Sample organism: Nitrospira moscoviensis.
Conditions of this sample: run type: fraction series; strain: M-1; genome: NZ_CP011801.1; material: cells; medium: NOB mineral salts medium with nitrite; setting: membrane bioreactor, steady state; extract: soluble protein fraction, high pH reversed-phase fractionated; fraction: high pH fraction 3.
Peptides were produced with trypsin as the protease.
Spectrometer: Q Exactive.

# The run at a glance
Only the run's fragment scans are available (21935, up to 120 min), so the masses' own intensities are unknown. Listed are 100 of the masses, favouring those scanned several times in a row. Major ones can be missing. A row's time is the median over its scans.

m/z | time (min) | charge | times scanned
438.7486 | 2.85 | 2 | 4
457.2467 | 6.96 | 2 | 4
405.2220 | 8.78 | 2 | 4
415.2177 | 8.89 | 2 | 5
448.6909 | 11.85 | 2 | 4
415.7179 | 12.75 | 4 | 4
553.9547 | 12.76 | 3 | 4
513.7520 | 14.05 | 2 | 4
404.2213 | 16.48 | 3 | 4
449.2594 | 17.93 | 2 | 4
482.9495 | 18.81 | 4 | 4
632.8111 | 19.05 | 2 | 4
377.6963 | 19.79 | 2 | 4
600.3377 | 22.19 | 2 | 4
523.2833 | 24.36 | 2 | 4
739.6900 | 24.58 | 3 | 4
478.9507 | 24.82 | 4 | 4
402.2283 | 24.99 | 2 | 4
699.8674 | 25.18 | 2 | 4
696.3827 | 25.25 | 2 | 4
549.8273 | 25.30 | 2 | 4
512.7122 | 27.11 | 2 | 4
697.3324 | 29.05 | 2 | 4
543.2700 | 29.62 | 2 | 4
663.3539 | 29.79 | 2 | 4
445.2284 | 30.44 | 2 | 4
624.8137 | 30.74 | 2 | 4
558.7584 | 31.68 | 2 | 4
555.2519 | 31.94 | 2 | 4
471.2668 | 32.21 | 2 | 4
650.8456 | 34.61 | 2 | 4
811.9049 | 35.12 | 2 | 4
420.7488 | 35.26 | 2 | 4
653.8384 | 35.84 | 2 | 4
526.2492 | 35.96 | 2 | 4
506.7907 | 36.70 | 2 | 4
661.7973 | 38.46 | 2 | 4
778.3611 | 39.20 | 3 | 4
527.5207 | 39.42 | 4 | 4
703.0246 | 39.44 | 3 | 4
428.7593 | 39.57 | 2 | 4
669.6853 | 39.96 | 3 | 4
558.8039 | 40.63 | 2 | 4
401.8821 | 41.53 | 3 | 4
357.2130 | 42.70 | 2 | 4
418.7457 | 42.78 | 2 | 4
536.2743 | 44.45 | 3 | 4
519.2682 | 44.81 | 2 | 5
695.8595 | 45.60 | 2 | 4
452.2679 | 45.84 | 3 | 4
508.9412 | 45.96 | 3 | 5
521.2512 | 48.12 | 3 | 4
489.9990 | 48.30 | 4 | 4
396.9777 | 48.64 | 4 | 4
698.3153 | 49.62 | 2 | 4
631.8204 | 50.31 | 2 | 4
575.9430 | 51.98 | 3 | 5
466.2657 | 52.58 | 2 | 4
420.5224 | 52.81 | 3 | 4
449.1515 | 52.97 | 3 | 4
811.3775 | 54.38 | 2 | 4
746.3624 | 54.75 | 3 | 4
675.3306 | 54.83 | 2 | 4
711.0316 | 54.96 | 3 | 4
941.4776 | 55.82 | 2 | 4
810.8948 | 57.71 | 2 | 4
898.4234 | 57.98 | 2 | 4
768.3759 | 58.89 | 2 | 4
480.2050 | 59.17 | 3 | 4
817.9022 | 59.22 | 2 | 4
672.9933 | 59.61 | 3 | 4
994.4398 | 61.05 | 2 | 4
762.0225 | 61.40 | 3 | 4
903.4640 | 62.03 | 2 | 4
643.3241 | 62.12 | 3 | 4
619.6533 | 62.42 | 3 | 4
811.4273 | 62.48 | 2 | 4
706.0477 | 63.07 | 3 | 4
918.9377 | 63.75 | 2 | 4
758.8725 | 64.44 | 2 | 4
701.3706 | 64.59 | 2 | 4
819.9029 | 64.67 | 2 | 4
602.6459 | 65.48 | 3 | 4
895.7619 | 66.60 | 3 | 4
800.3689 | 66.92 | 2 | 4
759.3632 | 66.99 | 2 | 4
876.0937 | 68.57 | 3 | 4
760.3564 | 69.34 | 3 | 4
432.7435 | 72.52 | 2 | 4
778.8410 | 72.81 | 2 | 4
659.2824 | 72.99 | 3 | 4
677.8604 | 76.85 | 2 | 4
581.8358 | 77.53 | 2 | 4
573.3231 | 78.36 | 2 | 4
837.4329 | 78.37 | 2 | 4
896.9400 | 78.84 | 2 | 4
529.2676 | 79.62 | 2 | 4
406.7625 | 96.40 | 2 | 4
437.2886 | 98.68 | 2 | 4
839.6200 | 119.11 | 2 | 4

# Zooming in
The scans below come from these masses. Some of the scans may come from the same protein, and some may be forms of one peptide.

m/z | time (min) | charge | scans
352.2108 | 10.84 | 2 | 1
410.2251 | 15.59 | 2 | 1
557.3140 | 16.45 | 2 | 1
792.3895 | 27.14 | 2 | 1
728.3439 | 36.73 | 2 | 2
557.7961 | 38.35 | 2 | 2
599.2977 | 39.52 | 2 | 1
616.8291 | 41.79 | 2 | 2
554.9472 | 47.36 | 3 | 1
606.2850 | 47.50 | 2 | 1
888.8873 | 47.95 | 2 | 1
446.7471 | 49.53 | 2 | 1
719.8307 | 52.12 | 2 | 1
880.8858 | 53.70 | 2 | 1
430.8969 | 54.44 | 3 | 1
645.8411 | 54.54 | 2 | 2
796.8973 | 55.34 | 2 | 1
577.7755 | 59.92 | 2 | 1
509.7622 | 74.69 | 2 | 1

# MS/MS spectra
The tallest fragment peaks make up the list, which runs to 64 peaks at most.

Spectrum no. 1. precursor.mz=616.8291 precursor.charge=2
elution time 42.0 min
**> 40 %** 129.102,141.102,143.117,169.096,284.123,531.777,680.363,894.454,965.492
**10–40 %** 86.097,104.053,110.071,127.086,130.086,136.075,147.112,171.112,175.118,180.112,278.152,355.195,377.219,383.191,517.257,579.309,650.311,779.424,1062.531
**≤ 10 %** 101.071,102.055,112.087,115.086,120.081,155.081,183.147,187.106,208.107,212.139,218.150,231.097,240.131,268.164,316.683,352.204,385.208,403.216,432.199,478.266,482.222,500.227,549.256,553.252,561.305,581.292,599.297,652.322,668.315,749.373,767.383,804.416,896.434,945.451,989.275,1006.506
Sequence: VAPADVTTTVMK - confident
Source protein: NADH-quinone oxidoreductase subunit F (nuoF, A0A0K2G7R9)
Marked peaks:
mz,ion
147.11,y1
278.15,y2
377.22,y3
478.27,y4
579.31,y5
680.36,y6
779.42,y7
894.45,y8
965.49,y9
1062.53,y10
531.78,y10++
171.11,b2
268.16,b3
129.10,y1-H2O
130.09,y1-NH3
561.31,y5-H2O
143.12,a2
141.10,int(AP-CO)
169.10,int(AP)
240.13,int(APA)
284.12,int(PAD)
383.19,int(PADV)
403.22,int(VTTT)
104.05,immonium M

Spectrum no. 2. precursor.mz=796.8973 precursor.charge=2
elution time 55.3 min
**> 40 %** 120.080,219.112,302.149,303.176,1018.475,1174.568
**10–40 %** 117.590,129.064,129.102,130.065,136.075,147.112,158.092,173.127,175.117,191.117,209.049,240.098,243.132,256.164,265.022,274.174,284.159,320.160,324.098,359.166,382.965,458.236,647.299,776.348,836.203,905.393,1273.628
Sequence: FATVGVLEETQDQR - confident
Source protein: Putative Serine protease (NITMOv2_1350, A0A0K2G9Z8)
Marked peaks:
mz,ion
175.12,y1
303.18,y2
647.30,y5
776.35,y6
905.39,y7
1018.48,y8
1174.57,y10
1273.63,y11
219.11,b2
320.16,b3
158.09,y1-NH3
302.15,b3-H2O
458.24,b5-H2O
191.12,a2
243.13,int(LE)
256.16,int(VGV)
120.08,immonium F

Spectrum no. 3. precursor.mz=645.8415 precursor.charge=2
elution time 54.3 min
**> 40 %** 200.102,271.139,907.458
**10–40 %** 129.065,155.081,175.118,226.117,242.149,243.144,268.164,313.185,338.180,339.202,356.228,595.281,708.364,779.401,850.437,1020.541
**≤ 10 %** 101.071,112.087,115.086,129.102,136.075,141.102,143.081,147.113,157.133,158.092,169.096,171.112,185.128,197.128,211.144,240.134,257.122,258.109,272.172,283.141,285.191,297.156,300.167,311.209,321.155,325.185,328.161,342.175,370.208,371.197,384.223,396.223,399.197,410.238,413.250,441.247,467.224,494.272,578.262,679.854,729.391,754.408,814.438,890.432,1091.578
Sequence: GAAALGAAIQEYR - confident
Source protein: Uncharacterized protein (NITMOv2_1130, A0A0K2G9B3)
Marked peaks:
mz,ion
175.12,y1
338.18,y2
467.22,y3
595.28,y4
708.36,y5
779.40,y6
850.44,y7
907.46,y8
1020.54,y9
1091.58,y10
129.07,b2
200.10,b3
271.14,b4
384.22,b5
441.25,b6
158.09,y1-NH3
321.16,y2-NH3
890.43,y8-NH3
494.27,b7-H2O
101.07,a2
243.14,a4
356.23,a5
413.25,a6
115.09,int(AA-CO)
143.08,int(AA)
157.13,int(AL-CO)
171.11,int(LG)
185.13,int(AL)
242.15,int(IQ)
258.11,int(QE)
313.19,int(AIQ)
112.09,immonium R-NH3
136.08,immonium Y

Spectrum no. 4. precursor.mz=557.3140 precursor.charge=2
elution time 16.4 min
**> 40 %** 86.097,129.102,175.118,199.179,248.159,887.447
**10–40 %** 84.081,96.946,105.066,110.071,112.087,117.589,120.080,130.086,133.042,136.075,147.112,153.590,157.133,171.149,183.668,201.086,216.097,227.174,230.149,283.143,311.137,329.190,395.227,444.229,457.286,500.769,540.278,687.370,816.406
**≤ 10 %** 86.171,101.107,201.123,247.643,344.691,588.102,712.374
Sequence: LLAETEKGPR - confident
Source protein: Uncharacterized protein (NITMOv2_0482, A0A0K2G7J4)
Marked peaks:
mz,ion
175.12,y1
329.19,y3
457.29,y4
687.37,y6
816.41,y7
887.45,y8
444.23,y8++
500.77,y9++
227.17,b2
199.18,a2
201.09,int(AE)
84.08,immonium K-NH3
86.10,immonium L/I
101.11,immonium K
112.09,immonium R-NH3

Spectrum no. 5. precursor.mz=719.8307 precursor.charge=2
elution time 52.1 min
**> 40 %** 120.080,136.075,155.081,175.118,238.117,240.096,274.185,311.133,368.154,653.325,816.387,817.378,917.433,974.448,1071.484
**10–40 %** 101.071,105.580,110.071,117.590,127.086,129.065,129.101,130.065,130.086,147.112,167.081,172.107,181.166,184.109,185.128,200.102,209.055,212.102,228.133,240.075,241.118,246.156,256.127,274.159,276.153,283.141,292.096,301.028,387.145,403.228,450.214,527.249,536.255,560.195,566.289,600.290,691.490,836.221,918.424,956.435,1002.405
Sequence: (-17.03)-QQAGPGTYSYEVR - confident
Source protein: Uncharacterized protein (NITMOv2_0482, A0A0K2G7J4)
Marked peaks:
mz,ion
175.12,y1
274.19,y2
403.23,y3
566.29,y4
653.33,y5
816.39,y6
917.43,y7
974.45,y8
1071.48,y9
536.26,y9++
600.29,y11++
240.10,b2
311.13,b3
368.15,b4
450.21,y7-H2O++
956.44,y8-H2O
527.25,y9-H2O++
212.10,a2
283.14,a3
127.09,int(GP-CO)
129.07,int(AG)
155.08,int(GP)
172.11,int(QA-CO)
200.10,int(QA)
238.12,int(PGT-H2O)
256.13,int(PGT)
101.07,immonium Q
136.08,immonium Y

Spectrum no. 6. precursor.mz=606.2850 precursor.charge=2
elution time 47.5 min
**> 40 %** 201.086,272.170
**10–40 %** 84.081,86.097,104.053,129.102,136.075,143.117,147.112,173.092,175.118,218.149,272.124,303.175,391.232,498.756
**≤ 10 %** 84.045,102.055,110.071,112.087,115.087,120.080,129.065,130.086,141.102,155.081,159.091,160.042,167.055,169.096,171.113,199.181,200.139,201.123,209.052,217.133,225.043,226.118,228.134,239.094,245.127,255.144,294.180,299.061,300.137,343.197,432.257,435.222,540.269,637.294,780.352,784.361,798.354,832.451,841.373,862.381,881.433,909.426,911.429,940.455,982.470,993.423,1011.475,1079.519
Sequence: AEAVGFSYDPR - confident
Source protein: Lipid A export ATP-binding/permease protein MsbA (msbA, A0A0K2GHZ7)
Marked peaks:
mz,ion
175.12,y1
272.17,y2
637.29,y5
784.36,y6
841.37,y7
940.46,y8
1011.48,y9
201.09,b2
272.12,b3
255.14,y2-NH3
173.09,a2
143.12,int(AV-CO)
171.11,int(AV)
228.13,int(AVG)
84.05,immonium E-H2O
102.06,immonium E
112.09,immonium R-NH3
120.08,immonium F
136.08,immonium Y

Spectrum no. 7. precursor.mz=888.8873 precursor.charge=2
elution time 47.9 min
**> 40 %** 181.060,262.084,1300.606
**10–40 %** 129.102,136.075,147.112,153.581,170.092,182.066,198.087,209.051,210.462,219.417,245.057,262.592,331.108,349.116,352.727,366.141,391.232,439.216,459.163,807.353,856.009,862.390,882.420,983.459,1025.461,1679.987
Sequence: NM(+15.99)SQPGYTGSLADYEK - fairly confident
Source protein: NADH-quinone oxidoreductase subunit F (nuoF, A0A0K2G7R9)
Marked peaks:
mz,ion
147.11,y1
439.22,y3
882.42,y8
983.46,y9
1300.61,y12
262.08,b2
349.12,b3
129.10,y1-H2O
198.09,b2-CH4SO
245.06,b2-NH3
331.11,b3-H2O
459.16,b4-H2O
136.08,immonium Y

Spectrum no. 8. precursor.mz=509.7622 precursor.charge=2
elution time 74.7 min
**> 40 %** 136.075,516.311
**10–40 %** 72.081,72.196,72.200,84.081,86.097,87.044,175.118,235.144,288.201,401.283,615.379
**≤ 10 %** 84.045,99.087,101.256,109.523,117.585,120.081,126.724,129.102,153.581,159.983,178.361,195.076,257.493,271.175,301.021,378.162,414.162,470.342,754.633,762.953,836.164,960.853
Sequence: (-17.03)-QEYVDLIR - confident
Source protein: NADH-quinone oxidoreductase subunit F (nuoF, A0A0K2G7R9)
Marked peaks:
mz,ion
175.12,y1
288.20,y2
401.28,y3
516.31,y4
615.38,y5
271.18,y2-NH3
84.05,a1
378.16,int(YVD)
72.08,immonium V
86.10,immonium L/I
136.08,immonium Y

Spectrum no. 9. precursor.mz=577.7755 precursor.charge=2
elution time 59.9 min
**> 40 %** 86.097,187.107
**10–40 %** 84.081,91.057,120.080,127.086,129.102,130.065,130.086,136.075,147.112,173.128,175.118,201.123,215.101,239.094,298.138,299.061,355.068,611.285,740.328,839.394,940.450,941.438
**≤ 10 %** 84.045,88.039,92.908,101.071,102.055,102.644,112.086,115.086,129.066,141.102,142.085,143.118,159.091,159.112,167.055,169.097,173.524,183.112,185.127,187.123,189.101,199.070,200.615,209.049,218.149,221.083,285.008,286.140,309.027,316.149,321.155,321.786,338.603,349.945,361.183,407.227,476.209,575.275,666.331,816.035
Sequence: DVTVESWYR - confident
Source protein: Lipid A export ATP-binding/permease protein MsbA (msbA, A0A0K2GHZ7)
Marked peaks:
mz,ion
175.12,y1
611.29,y4
740.33,y5
839.39,y6
940.45,y7
215.10,b2
316.15,b3
321.16,y2-NH3
298.14,b3-H2O
88.04,a1
187.11,a2
84.05,immonium E-H2O
102.06,immonium E
112.09,immonium R-NH3
136.08,immonium Y
159.09,immonium W

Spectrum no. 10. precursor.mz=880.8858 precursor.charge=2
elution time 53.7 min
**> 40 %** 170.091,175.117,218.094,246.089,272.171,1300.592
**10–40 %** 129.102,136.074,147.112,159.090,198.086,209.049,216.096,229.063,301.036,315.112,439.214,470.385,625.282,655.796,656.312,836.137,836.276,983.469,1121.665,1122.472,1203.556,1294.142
Compared with scan 7, the neutral mass is about 16.00 Da lighter. Shared peaks include scan 7's y1, y3, y9 and y12. Moved by the same mass: that scan's b2 to 246.09.
Sequence: NMSQPGYTGSLADYEK - fairly confident
Source protein: NADH-quinone oxidoreductase subunit F (nuoF, A0A0K2G7R9)
Marked peaks:
mz,ion
147.11,y1
439.21,y3
625.28,y5
983.47,y9
1203.56,y11
1300.59,y12
246.09,b2
129.10,y1-H2O
229.06,b2-NH3
315.11,b3-H2O
218.09,a2
198.09,int(SQ-H2O)
216.10,int(SQ)
136.07,immonium Y

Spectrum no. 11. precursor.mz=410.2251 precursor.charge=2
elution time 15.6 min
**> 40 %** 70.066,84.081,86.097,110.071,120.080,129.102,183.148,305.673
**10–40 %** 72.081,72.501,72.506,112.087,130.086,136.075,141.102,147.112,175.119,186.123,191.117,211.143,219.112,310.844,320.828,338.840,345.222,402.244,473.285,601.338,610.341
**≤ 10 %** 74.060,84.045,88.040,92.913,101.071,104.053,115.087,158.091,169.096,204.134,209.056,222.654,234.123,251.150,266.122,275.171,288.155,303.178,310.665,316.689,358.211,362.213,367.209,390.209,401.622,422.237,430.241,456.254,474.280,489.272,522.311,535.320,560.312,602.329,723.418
Sequence: FAAQVQR - fairly confident
Source protein: Lipid A export ATP-binding/permease protein MsbA (msbA, A0A0K2GHZ7)
Marked peaks:
mz,ion
175.12,y1
303.18,y2
402.24,y3
601.34,y5
219.11,b2
158.09,y1-NH3
191.12,a2
72.08,immonium V
84.05,immonium Q-NH3
101.07,immonium Q
112.09,immonium R-NH3
120.08,immonium F

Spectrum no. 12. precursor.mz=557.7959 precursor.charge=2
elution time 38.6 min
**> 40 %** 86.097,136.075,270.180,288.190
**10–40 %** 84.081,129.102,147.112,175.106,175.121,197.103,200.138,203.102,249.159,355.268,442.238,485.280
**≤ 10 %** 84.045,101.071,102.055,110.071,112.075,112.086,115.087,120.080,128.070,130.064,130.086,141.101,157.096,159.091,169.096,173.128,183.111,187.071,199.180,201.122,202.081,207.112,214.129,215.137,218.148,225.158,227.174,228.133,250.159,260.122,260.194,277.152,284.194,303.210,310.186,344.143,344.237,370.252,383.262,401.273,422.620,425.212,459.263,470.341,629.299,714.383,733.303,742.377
Sequence: unknown

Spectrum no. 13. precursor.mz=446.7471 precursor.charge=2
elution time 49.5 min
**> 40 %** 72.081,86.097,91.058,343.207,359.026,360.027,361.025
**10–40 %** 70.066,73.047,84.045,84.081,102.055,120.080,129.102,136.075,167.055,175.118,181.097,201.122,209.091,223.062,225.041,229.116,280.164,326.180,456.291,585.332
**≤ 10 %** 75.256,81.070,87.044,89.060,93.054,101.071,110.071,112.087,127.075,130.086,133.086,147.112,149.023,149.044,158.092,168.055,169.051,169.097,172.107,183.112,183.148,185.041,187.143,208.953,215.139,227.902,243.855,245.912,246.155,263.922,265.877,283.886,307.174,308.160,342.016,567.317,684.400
Sequence: (-17.03)-QPVELPAR - confident
Source protein: Uncharacterized protein (NITMOv2_0482, A0A0K2G7J4)
Marked peaks:
mz,ion
175.12,y1
246.16,y2
343.21,y3
456.29,y4
585.33,y5
684.40,y6
209.09,b2
308.16,b3
158.09,y1-NH3
326.18,y3-NH3
567.32,y5-H2O
84.05,a1
181.10,a2
280.16,a3
169.10,int(PA)
201.12,int(VE-CO)
229.12,int(VE)
70.07,immonium P
72.08,immonium V
86.10,immonium L/I
101.07,immonium Q
102.06,immonium E
112.09,immonium R-NH3

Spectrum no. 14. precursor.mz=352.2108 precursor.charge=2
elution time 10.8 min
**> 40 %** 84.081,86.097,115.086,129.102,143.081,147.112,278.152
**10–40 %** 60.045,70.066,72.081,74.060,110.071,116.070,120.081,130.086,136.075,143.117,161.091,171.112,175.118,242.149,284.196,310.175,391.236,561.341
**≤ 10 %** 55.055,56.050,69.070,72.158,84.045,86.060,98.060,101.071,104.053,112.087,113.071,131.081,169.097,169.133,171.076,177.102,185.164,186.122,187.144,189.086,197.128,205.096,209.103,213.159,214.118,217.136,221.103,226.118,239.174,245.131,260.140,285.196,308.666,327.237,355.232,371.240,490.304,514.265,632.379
Sequence: AAAVIMK - confident
Source protein: Putative NiFe hydrogenase large subunit (NITMOv2_1640, A0A088NAA0)
Marked peaks:
mz,ion
147.11,y1
278.15,y2
391.24,y3
490.30,y4
561.34,y5
632.38,y6
143.08,b2
214.12,b3
129.10,y1-H2O
130.09,y1-NH3
260.14,y2-H2O
115.09,a2
186.12,a3
143.12,int(AV-CO)
171.11,int(AV)
185.16,int(VI-CO)
213.16,int(VI)
217.14,int(IM-CO)
242.15,int(AAV)
245.13,int(IM)
284.20,int(AVI)
355.23,int(AAVI)
72.08,immonium V
84.08,immonium K-NH3
86.10,immonium L/I
104.05,immonium M

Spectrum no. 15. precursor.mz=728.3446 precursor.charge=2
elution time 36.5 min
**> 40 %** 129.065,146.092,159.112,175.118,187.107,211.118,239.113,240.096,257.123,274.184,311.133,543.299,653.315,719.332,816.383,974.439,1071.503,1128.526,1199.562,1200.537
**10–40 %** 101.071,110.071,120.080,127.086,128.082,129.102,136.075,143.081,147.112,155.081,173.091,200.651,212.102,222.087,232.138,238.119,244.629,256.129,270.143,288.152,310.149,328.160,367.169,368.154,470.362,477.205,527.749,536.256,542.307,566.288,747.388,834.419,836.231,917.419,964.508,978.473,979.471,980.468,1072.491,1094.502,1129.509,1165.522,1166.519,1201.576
Relative to scan 5, this peptide measures about 17.03 Da heavier. Shared peaks include that scan's y1, y2, y4, y5, y6, y9 and y9++. Moved by the same mass: that scan's b2 to 257.12, b3 to 328.16.
Sequence: QQAGPGTYSYEVR - confident
Source protein: Uncharacterized protein (NITMOv2_0482, A0A0K2G7J4)
Marked peaks:
mz,ion
175.12,y1
274.18,y2
566.29,y4
653.32,y5
816.38,y6
1071.50,y9
536.26,y9++
1128.53,y10
1199.56,y11
257.12,b2
328.16,b3
239.11,b2-H2O
240.10,b2-NH3
310.15,b3-H2O
311.13,b3-NH3
367.17,b4-H2O
368.15,b4-NH3
101.07,a1
719.33,precursor-H2O++
127.09,int(GP-CO)
129.07,int(AG)
155.08,int(GP)
212.10,int(GPG)
238.12,int(PGT-H2O)
256.13,int(PGT)
136.08,immonium Y

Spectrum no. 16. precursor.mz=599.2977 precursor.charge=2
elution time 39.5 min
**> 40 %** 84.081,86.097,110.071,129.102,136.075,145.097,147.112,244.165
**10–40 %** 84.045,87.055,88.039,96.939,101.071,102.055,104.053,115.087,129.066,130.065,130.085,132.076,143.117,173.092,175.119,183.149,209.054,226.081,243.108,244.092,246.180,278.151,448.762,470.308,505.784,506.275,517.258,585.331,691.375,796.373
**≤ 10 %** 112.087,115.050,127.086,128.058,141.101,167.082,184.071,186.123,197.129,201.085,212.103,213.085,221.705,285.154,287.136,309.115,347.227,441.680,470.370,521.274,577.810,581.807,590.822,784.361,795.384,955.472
Sequence: NQTYGLNYPK - leaning
Source protein: Putative General secretion pathway protein D (NITMOv2_3369, A0A0K2GFN2), if the peptide is right
Marked peaks:
mz,ion
147.11,y1
244.17,y2
521.27,y4
691.38,y6
243.11,b2
129.10,y1-H2O
130.09,y1-NH3
226.08,b2-NH3
87.06,a1
285.15,int(GLN)
84.05,immonium Q-NH3
84.08,immonium K-NH3
86.10,immonium L/I
101.07,immonium Q
136.08,immonium Y

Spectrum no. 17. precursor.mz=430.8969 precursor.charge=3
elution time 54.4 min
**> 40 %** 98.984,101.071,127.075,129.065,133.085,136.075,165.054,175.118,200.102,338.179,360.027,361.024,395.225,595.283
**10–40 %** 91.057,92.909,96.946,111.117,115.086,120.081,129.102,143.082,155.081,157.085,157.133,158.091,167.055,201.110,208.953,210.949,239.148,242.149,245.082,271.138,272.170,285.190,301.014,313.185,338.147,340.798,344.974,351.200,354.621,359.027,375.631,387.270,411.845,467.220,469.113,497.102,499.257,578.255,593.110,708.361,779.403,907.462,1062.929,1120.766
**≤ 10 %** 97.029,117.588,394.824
Same neutral mass as scan 3, at another charge and at about the same time. Recurring here: that scan's b4, y1, y2, y3, y4, y5, y6 and y8.
Sequence: GAAALGAAIQEYR - confident
Source protein: Uncharacterized protein (NITMOv2_1130, A0A0K2G9B3)
Marked peaks:
mz,ion
175.12,y1
338.18,y2
467.22,y3
595.28,y4
708.36,y5
779.40,y6
907.46,y8
129.07,b2
200.10,b3
271.14,b4
158.09,y1-NH3
578.26,y4-NH3
101.07,a2
242.15,int(ALG)
313.19,int(AIQ)
136.08,immonium Y

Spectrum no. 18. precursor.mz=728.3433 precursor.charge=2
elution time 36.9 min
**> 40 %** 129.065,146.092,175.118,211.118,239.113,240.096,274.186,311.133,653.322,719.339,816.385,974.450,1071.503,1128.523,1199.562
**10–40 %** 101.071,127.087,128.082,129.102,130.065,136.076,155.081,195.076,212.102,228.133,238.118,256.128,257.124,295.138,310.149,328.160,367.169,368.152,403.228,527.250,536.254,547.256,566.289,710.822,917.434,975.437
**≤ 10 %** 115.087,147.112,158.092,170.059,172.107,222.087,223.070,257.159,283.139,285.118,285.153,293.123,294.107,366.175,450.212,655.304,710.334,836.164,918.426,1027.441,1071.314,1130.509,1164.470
Same precursor as scan 15 and at about the same time. Recurring here: scan 15's y2, y4, y5, y6, y9, y9++, y10 and y11.
Sequence: QQAGPGTYSYEVR - confident
Source protein: Uncharacterized protein (NITMOv2_0482, A0A0K2G7J4)
Marked peaks:
mz,ion
175.12,y1
274.19,y2
403.23,y3
566.29,y4
653.32,y5
816.39,y6
917.43,y7
974.45,y8
1071.50,y9
536.25,y9++
1128.52,y10
1199.56,y11
257.12,b2
328.16,b3
158.09,y1-NH3
257.16,y2-NH3
450.21,y7-H2O++
527.25,y9-H2O++
655.30,y12-H2O++
239.11,b2-H2O
240.10,b2-NH3
310.15,b3-H2O
311.13,b3-NH3
367.17,b4-H2O
368.15,b4-NH3
101.07,a1
719.34,precursor-H2O++
127.09,int(GP-CO)
129.07,int(AG)
155.08,int(GP)
212.10,int(GPG)
238.12,int(PGT-H2O)
256.13,int(PGT)
283.14,int(AGPG)
136.08,immonium Y

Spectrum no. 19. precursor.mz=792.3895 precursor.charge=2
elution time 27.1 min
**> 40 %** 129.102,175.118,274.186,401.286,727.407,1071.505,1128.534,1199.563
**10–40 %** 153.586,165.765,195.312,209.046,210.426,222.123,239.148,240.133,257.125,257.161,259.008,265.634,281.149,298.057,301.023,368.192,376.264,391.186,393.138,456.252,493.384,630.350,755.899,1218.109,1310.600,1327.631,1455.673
Compared with scan 15, this peptide measures about 128.09 Da heavier. The peaks in common include that scan's y1, y2, y9, y10 and y11. Moved by the same mass: scan 15's b3 to 456.25 (b4 here).
Sequence: KQQAGPGTYSYEVR - confident
Source protein: Uncharacterized protein (NITMOv2_0482, A0A0K2G7J4)
Marked peaks:
mz,ion
175.12,y1
274.19,y2
1071.51,y9
1128.53,y10
1199.56,y11
1327.63,y12
1455.67,y13
257.16,b2
456.25,b4
1310.60,b12
239.15,b2-H2O
240.13,b2-NH3
368.19,b3-NH3
257.13,int(QQ)

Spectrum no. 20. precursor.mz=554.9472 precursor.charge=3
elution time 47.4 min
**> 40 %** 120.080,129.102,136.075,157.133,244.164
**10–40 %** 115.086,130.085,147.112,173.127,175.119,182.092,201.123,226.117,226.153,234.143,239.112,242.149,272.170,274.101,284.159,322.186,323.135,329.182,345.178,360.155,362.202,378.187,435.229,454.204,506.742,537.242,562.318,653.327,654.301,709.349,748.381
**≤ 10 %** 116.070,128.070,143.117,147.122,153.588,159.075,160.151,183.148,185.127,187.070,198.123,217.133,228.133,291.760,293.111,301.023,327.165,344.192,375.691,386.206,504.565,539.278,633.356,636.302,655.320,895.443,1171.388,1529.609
Sequence: QALKDDPFDASLQSK - confident
Source protein: Putative General secretion pathway protein D (NITMOv2_3369, A0A0K2GFN2)
Marked peaks:
mz,ion
147.11,y1
234.14,y2
362.20,y3
562.32,y5
633.36,y6
748.38,y7
895.44,y8
129.10,y1-H2O
130.09,y1-NH3
344.19,y3-H2O
345.18,y3-NH3
182.09,b2-H2O
539.28,b5-NH3
653.33,b6-H2O
654.30,b6-NH3
327.17,b6-H2O++
375.69,b7-H2O++
506.74,b9-H2O++
274.10,int(DAS)
329.18,int(SLQ)
360.16,int(DPF)
120.08,immonium F

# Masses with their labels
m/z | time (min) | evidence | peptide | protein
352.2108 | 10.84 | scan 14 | AAAVIMK | Putative NiFe hydrogenase large subunit (A0A088NAA0)
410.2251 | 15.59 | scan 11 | FAAQVQR | msbA
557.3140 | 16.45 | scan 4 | LLAETEKGPR | Uncharacterized protein (A0A0K2G7J4)
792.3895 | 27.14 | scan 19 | KQQAGPGTYSYEVR | Uncharacterized protein (A0A0K2G7J4)
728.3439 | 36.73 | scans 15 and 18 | QQAGPGTYSYEVR | Uncharacterized protein (A0A0K2G7J4)
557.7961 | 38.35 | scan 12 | unassigned | -
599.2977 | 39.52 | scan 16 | NQTYGLNYPK (uncertain) | Putative General secretion pathway protein D (A0A0K2GFN2), if the peptide is right
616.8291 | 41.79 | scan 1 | VAPADVTTTVMK | nuoF
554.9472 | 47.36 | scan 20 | QALKDDPFDASLQSK | Putative General secretion pathway protein D (A0A0K2GFN2)
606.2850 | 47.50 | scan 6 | AEAVGFSYDPR | msbA
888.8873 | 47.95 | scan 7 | NM(+15.99)SQPGYTGSLADYEK | nuoF
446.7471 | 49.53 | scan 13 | (-17.03)-QPVELPAR | Uncharacterized protein (A0A0K2G7J4)
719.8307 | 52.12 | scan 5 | (-17.03)-QQAGPGTYSYEVR | Uncharacterized protein (A0A0K2G7J4)
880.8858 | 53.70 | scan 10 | NMSQPGYTGSLADYEK | nuoF
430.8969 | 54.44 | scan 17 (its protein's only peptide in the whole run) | GAAALGAAIQEYR | Uncharacterized protein (A0A0K2G9B3) (rests on one peptide)
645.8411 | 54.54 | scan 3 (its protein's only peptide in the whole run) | GAAALGAAIQEYR | Uncharacterized protein (A0A0K2G9B3) (rests on one peptide)
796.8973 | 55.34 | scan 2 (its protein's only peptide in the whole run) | FATVGVLEETQDQR | Putative Serine protease (A0A0K2G9Z8) (rests on one peptide)
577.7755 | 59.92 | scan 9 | DVTVESWYR | msbA
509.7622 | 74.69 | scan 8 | (-17.03)-QEYVDLIR | nuoF

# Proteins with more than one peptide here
- Scans 1, 7, 8 and 10: 3 peptides of NADH-quinone oxidoreductase subunit F (nuoF, A0A0K2G7R9). These scans cover residues 11-26, 40-51 and 411-418 of its 435 residues.
- Scans 4, 5, 13, 15, 18 and 19: 4 peptides of Uncharacterized protein (NITMOv2_0482, A0A0K2G7J4). These scans cover residues 96-103, 126-139 and 142-151 of its 166 residues.
- Scans 6, 9 and 11: 3 peptides of Lipid A export ATP-binding/permease protein MsbA (msbA, A0A0K2GHZ7). These scans cover residues 204-210, 320-330 and 384-392 of its 562 residues.